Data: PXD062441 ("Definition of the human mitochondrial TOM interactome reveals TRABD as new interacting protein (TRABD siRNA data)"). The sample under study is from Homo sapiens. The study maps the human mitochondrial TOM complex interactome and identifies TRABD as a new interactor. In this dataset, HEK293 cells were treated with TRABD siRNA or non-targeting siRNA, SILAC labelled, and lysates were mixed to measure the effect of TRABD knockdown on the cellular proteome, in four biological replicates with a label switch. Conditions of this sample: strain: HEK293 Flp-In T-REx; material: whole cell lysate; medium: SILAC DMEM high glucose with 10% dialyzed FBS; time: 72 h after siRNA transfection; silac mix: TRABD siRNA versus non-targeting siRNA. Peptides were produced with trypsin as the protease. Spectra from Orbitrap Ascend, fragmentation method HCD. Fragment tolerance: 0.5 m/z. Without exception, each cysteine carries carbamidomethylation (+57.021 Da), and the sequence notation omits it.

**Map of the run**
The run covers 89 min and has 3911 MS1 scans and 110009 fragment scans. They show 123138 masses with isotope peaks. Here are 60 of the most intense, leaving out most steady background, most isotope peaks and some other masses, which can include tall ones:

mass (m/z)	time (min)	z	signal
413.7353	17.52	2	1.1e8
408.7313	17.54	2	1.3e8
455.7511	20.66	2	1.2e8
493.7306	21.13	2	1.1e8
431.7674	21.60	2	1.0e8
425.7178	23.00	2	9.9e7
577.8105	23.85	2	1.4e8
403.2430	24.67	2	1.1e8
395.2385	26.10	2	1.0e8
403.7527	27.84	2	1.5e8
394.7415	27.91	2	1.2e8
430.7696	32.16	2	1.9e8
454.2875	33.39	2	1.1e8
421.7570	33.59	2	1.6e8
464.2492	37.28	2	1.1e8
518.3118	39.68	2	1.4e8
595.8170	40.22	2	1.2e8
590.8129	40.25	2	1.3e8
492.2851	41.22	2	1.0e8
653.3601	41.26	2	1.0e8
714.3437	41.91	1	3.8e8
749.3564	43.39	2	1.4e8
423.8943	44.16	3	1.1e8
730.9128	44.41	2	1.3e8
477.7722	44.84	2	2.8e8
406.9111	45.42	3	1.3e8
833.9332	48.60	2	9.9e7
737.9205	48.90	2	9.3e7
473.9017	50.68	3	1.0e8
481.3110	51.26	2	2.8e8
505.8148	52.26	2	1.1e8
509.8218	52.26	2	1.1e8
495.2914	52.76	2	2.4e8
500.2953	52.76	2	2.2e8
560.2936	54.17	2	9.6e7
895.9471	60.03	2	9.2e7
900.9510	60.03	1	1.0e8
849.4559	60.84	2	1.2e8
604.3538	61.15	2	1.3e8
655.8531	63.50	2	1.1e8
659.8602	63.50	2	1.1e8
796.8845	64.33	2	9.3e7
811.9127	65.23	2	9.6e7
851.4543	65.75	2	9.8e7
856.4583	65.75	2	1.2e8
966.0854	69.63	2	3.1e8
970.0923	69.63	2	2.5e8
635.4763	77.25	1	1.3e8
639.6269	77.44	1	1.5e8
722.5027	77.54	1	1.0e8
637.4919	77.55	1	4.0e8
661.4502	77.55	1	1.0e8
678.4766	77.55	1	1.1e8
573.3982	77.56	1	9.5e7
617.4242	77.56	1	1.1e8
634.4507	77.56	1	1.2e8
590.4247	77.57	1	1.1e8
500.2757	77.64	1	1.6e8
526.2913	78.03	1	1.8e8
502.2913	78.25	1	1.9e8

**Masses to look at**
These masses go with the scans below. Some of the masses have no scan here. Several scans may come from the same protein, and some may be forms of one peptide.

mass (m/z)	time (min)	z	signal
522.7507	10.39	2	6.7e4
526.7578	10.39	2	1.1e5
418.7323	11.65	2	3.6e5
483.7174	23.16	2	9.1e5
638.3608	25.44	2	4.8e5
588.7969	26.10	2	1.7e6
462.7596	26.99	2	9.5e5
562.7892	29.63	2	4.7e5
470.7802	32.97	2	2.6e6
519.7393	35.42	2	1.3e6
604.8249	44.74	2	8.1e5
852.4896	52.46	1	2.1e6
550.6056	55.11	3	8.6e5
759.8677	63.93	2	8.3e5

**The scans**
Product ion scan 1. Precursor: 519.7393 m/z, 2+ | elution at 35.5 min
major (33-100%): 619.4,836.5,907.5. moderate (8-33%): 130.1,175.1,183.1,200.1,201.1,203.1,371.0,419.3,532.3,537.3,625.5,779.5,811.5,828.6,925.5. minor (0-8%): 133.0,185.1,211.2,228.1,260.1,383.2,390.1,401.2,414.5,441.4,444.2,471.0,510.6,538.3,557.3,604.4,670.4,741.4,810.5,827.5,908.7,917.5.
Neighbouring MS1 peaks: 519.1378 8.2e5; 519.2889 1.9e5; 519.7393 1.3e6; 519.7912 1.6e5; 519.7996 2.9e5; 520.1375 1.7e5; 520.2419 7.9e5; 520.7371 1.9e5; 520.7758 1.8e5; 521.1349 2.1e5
Possible sequences:
1. MAGCSLSFR[+10.0083]: 0.99
Ions assigned:
m/z 175.1: a2
m/z 203.1: b2
m/z 260.1: b3
m/z 401.2: y3-H2O
m/z 419.3: y3
m/z 532.3: y4
m/z 619.4: y5
m/z 779.5: y6
m/z 836.5: y7
m/z 907.5: y8
m/z 908.7: y8 isotope

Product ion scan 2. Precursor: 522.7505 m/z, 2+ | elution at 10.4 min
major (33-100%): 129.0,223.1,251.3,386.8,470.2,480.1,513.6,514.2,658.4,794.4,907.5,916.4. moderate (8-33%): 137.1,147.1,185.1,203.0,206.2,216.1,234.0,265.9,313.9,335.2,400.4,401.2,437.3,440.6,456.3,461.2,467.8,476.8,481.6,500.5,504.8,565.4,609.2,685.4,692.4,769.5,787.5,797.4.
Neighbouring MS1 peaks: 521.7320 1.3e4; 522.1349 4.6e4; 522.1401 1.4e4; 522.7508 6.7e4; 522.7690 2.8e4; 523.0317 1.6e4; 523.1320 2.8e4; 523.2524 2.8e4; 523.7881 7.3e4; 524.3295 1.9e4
Possible sequences:
1. HLNDETTSK: 0.99
Ions assigned:
m/z 129.0: y1-H2O
m/z 147.1: y1
m/z 216.1: y2-H2O
m/z 223.1: a2
m/z 234.0: y2
m/z 251.3: b2
m/z 335.2: y3
m/z 480.1: b4
m/z 513.6: p-H2O^2+
m/z 565.4: y5
m/z 609.2: b5
m/z 692.4: b6-H2O
m/z 794.4: y7
m/z 907.5: y8

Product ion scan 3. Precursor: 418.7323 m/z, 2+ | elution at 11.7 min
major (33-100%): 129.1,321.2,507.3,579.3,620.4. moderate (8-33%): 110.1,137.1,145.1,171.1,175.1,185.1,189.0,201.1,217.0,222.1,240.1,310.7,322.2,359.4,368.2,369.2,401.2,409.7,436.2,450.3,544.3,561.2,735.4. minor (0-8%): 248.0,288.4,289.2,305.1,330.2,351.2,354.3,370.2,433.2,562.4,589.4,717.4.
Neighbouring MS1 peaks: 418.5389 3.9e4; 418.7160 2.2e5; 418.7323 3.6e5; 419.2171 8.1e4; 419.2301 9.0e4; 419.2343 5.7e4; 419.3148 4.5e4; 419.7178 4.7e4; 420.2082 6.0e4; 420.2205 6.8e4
Possible sequences:
1. TDLADK[+8.0142]R[+10.0083]: 0.99
Ions assigned:
m/z 185.1: y1
m/z 189.0: a2
m/z 217.0: b2
m/z 310.7: y5^2+
m/z 321.2: y2
m/z 330.2: b3
m/z 368.2: y6^2+
m/z 401.2: b4
m/z 409.7: p-H2O^2+
m/z 436.2: y3
m/z 507.3: y4
m/z 620.4: y5
m/z 717.4: y6-H2O
m/z 735.4: y6

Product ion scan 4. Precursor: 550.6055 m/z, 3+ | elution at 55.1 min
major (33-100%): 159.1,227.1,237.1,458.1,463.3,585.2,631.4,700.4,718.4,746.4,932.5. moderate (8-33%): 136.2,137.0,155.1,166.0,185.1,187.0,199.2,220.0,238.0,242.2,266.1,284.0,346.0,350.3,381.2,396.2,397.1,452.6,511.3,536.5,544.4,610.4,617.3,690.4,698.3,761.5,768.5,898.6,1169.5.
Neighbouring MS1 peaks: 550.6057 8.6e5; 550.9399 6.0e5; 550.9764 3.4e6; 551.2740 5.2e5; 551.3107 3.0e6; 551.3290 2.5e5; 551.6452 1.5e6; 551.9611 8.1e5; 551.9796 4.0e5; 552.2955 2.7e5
Possible sequences:
1. VHPEPGTWDSFLEK[+8.0142]: 0.99
Ions assigned:
m/z 155.1: y1
m/z 159.1: imm(W)
m/z 199.2: y3^2+
m/z 237.1: b2
m/z 266.1: y2-H2O
m/z 397.1: y3
m/z 452.6: b8^2+
m/z 463.3: b4
m/z 544.4: y4
m/z 617.3: b6
m/z 631.4: y5
m/z 698.3: y12-H2O^2+
m/z 700.4: b7-H2O
m/z 718.4: b7
m/z 746.4: y6
m/z 932.5: y7

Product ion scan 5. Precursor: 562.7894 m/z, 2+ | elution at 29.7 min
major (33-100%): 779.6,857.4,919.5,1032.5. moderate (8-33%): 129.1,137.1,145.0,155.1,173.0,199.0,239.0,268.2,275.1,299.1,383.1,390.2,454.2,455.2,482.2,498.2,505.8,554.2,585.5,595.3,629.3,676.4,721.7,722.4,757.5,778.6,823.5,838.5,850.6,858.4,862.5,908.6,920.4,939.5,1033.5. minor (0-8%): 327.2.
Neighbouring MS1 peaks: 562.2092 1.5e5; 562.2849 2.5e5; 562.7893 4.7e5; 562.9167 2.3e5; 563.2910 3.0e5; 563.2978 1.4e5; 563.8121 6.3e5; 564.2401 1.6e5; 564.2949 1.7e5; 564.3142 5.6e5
Possible sequences:
1. SR[+10.0083]EDMIDIK[+8.0142]: 0.98
Ions assigned:
m/z 137.1: y1-H2O
m/z 155.1: y1
m/z 268.2: y2
m/z 383.1: b3 or y3
m/z 498.2: b4
m/z 629.3: b5
m/z 857.4: b7
m/z 858.4: b7 isotope

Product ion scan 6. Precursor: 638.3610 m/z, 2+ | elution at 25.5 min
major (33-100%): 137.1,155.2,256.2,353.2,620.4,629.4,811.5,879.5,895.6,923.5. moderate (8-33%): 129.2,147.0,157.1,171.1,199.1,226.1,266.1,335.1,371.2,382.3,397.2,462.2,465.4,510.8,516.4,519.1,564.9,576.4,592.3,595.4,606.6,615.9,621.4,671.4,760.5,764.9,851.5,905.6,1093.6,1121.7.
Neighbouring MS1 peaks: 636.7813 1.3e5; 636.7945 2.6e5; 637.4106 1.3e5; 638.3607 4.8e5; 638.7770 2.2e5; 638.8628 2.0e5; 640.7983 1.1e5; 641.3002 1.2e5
Possible sequences:
1. ALNR[+10.0083]PPTYPTK[+8.0142]: 0.99
Ions assigned:
m/z 137.1: y1-H2O
m/z 155.2: y1
m/z 157.1: a2
m/z 256.2: y2
m/z 353.2: y3
m/z 397.2: y7-H2O^2+
m/z 465.4: b4
m/z 510.8: b9^2+
m/z 516.4: y4
m/z 629.4: p-H2O^2+
m/z 760.5: b7
m/z 811.5: y7
m/z 923.5: b8
m/z 1093.6: a10
m/z 1121.7: b10

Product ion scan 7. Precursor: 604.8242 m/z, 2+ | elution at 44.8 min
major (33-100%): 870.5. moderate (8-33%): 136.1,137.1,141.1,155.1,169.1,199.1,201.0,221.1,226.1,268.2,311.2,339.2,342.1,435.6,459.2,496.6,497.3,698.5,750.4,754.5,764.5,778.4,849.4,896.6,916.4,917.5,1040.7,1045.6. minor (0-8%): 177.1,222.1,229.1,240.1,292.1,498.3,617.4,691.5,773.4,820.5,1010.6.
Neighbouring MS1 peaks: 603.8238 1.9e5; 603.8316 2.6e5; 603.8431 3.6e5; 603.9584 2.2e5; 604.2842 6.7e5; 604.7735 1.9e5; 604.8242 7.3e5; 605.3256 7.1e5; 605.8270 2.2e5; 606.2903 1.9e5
Possible sequences:
1. APGIPSGMETLK[+8.0142]: 0.99
Ions assigned:
m/z 141.1: a2
m/z 155.1: y1
m/z 169.1: b2
m/z 226.1: b3
m/z 268.2: y2
m/z 311.2: a4
m/z 339.2: b4
m/z 773.4: y7
m/z 870.5: y8
m/z 1040.7: y10

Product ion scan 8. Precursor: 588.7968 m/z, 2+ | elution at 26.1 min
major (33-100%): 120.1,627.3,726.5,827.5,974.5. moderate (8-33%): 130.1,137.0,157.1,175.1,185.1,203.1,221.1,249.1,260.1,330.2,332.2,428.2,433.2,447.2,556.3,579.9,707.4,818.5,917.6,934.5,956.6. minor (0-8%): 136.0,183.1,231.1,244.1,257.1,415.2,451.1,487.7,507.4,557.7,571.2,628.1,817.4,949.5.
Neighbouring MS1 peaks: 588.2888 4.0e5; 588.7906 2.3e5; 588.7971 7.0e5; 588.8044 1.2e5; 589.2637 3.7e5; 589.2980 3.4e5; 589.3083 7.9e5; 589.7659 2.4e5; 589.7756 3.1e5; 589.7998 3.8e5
Possible sequences:
1. TTFTVAQNER[+10.0083]: 0.99
Ions assigned:
m/z 120.1: imm(F)
m/z 175.1: a2
m/z 185.1: y1 or b2-H2O
m/z 203.1: b2
m/z 332.2: b3-H2O
m/z 428.2: y3
m/z 433.2: b4-H2O
m/z 451.1: b4
m/z 487.7: y8^2+
m/z 556.3: y4
m/z 579.9: p-H2O^2+
m/z 627.3: y5
m/z 628.1: y5 isotope
m/z 726.5: y6
m/z 827.5: y7
m/z 956.6: y8-H2O
m/z 974.5: y8

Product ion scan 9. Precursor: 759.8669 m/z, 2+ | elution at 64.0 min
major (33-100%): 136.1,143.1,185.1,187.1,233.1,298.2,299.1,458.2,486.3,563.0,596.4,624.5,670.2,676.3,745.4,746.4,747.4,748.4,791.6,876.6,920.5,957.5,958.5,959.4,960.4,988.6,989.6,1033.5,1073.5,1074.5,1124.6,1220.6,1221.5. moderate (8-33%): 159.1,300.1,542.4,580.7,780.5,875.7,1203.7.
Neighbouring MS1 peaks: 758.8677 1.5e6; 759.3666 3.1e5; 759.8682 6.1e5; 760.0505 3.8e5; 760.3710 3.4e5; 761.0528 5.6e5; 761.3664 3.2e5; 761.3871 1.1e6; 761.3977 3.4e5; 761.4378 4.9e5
Possible sequences:
1. DAEGILEDLQSYR[+10.0083]: 0.99
Ions assigned:
m/z 136.1: imm(Y)
m/z 159.1: a2
m/z 185.1: y1
m/z 187.1: b2
m/z 298.2: b3-H2O
m/z 486.3: b5
m/z 676.3: y5
m/z 791.6: y6
m/z 920.5: y7
m/z 1033.5: y8
m/z 1203.7: y10

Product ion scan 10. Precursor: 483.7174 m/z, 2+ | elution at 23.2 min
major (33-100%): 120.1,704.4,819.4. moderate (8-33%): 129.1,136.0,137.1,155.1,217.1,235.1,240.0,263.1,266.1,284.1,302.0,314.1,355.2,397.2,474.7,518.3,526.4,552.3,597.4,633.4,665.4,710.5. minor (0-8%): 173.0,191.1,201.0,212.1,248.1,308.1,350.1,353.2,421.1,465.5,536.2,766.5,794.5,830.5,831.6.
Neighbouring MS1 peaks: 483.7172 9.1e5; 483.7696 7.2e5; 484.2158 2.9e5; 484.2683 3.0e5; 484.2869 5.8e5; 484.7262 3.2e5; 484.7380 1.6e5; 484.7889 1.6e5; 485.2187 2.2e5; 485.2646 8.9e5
Possible sequences:
1. FDADYAEK[+8.0142]: 0.99
Ions assigned:
m/z 136.0: imm(Y)
m/z 137.1: y1-H2O
m/z 155.1: y1
m/z 235.1: a2
m/z 263.1: b2
m/z 266.1: y2-H2O
m/z 284.1: y2
m/z 308.1: y5-H2O^2+
m/z 355.2: y3
m/z 421.1: a4
m/z 474.7: p-H2O^2+
m/z 518.3: y4
m/z 633.4: y5
m/z 704.4: y6
m/z 819.4: y7

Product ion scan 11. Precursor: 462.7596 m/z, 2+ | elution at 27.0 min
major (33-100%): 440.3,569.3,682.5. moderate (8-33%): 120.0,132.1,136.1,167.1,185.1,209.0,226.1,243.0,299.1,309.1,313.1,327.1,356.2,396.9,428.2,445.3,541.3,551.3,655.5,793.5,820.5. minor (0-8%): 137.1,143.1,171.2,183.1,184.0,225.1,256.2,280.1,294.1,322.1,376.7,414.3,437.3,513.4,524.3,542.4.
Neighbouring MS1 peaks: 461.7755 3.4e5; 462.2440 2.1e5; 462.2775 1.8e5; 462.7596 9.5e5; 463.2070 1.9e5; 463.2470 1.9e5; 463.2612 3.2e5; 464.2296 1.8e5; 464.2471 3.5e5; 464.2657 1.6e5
Possible sequences:
1. NQLELAAR[+10.0083]: 0.99
Ions assigned:
m/z 167.1: y1-H2O
m/z 185.1: y1
m/z 225.1: b2-H2O
m/z 226.1: b2-NH3
m/z 243.0: b2
m/z 256.2: y2
m/z 309.1: y3-H2O
m/z 327.1: y3
m/z 356.2: b3
m/z 396.9: y7-H2O^2+
m/z 440.3: y4
m/z 551.3: y5-H2O
m/z 569.3: y5
m/z 682.5: y6
m/z 793.5: y7-NH3

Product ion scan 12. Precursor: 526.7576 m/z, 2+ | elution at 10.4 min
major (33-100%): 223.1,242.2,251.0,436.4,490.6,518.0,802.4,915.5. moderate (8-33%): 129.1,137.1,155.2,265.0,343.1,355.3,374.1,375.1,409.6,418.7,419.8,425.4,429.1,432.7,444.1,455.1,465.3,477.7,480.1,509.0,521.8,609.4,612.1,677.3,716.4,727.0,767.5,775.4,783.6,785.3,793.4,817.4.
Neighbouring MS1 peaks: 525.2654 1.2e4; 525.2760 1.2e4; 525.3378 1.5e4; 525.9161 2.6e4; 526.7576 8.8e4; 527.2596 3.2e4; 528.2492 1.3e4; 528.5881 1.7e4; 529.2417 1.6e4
Relative to scan 2, the neutral mass is about 8.01 Da heavier. Shared peaks include scan 2's b2, b4 and b5. Shifted by that mass: scan 2's y1 to 155.2, y2 to 242.2, y3 to 343.1, y7 to 802.4, y8 to 915.5.
Possible sequences:
1. HLNDETTSK[+8.0142]: 0.99
Ions assigned:
m/z 137.1: y1-H2O
m/z 155.2: y1
m/z 223.1: a2
m/z 242.2: y2
m/z 251.0: b2
m/z 343.1: y3
m/z 444.1: y4
m/z 480.1: b4
m/z 518.0: p-H2O^2+
m/z 609.4: b5
m/z 785.3: y7-NH3
m/z 793.4: b7-H2O
m/z 802.4: y7
m/z 915.5: y8

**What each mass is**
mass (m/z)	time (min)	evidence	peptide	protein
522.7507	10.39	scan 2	HLNDETTSK	CYRIB
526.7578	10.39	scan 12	HLNDETTSK[+8.0142]	CYRIB
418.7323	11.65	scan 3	TDLADK[+8.0142]R[+10.0083]	RAB6A (or a close relative)
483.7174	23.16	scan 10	FDADYAEK[+8.0142]	SULT1A1 (or a close relative)
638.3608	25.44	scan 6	ALNR[+10.0083]PPTYPTK[+8.0142]	EIF5
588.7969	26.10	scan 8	TTFTVAQNER[+10.0083]	SULT1A1 (or a close relative)
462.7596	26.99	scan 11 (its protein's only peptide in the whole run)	NQLELAAR[+10.0083]	OXA1L (rests on one peptide)
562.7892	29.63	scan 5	SR[+10.0083]EDMIDIK[+8.0142]	RAB6A
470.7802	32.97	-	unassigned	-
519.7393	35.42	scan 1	MAGCSLSFR[+10.0083]	SULT1A1 (or a close relative)
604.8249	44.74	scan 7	APGIPSGMETLK[+8.0142]	SULT1A1
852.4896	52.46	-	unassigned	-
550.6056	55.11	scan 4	VHPEPGTWDSFLEK[+8.0142]	SULT1A1
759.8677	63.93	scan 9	DAEGILEDLQSYR[+10.0083]	CYRIB

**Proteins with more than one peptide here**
- Scans 1, 4, 7, 8 and 10: 5 peptides of Sulfotransferase 1A1 (SULT1A1, P50225). These scans cover residues 86-97, 148-161 and 266-292 of its 295 residues. 3 of the peptides could also come from a close relative.
- Scans 2, 9 and 12: 2 peptides of CYFIP-related Rac1 interactor B (CYRIB, Q9NUQ9). These scans cover residues 45-57 and 309-317 of its 324 residues.
- Scans 3 and 5: 2 peptides of Ras-related protein Rab-6A (RAB6A, P20340). These scans cover residues 128-134 and 184-192 of its 208 residues. 1 of the peptides could also come from a close relative.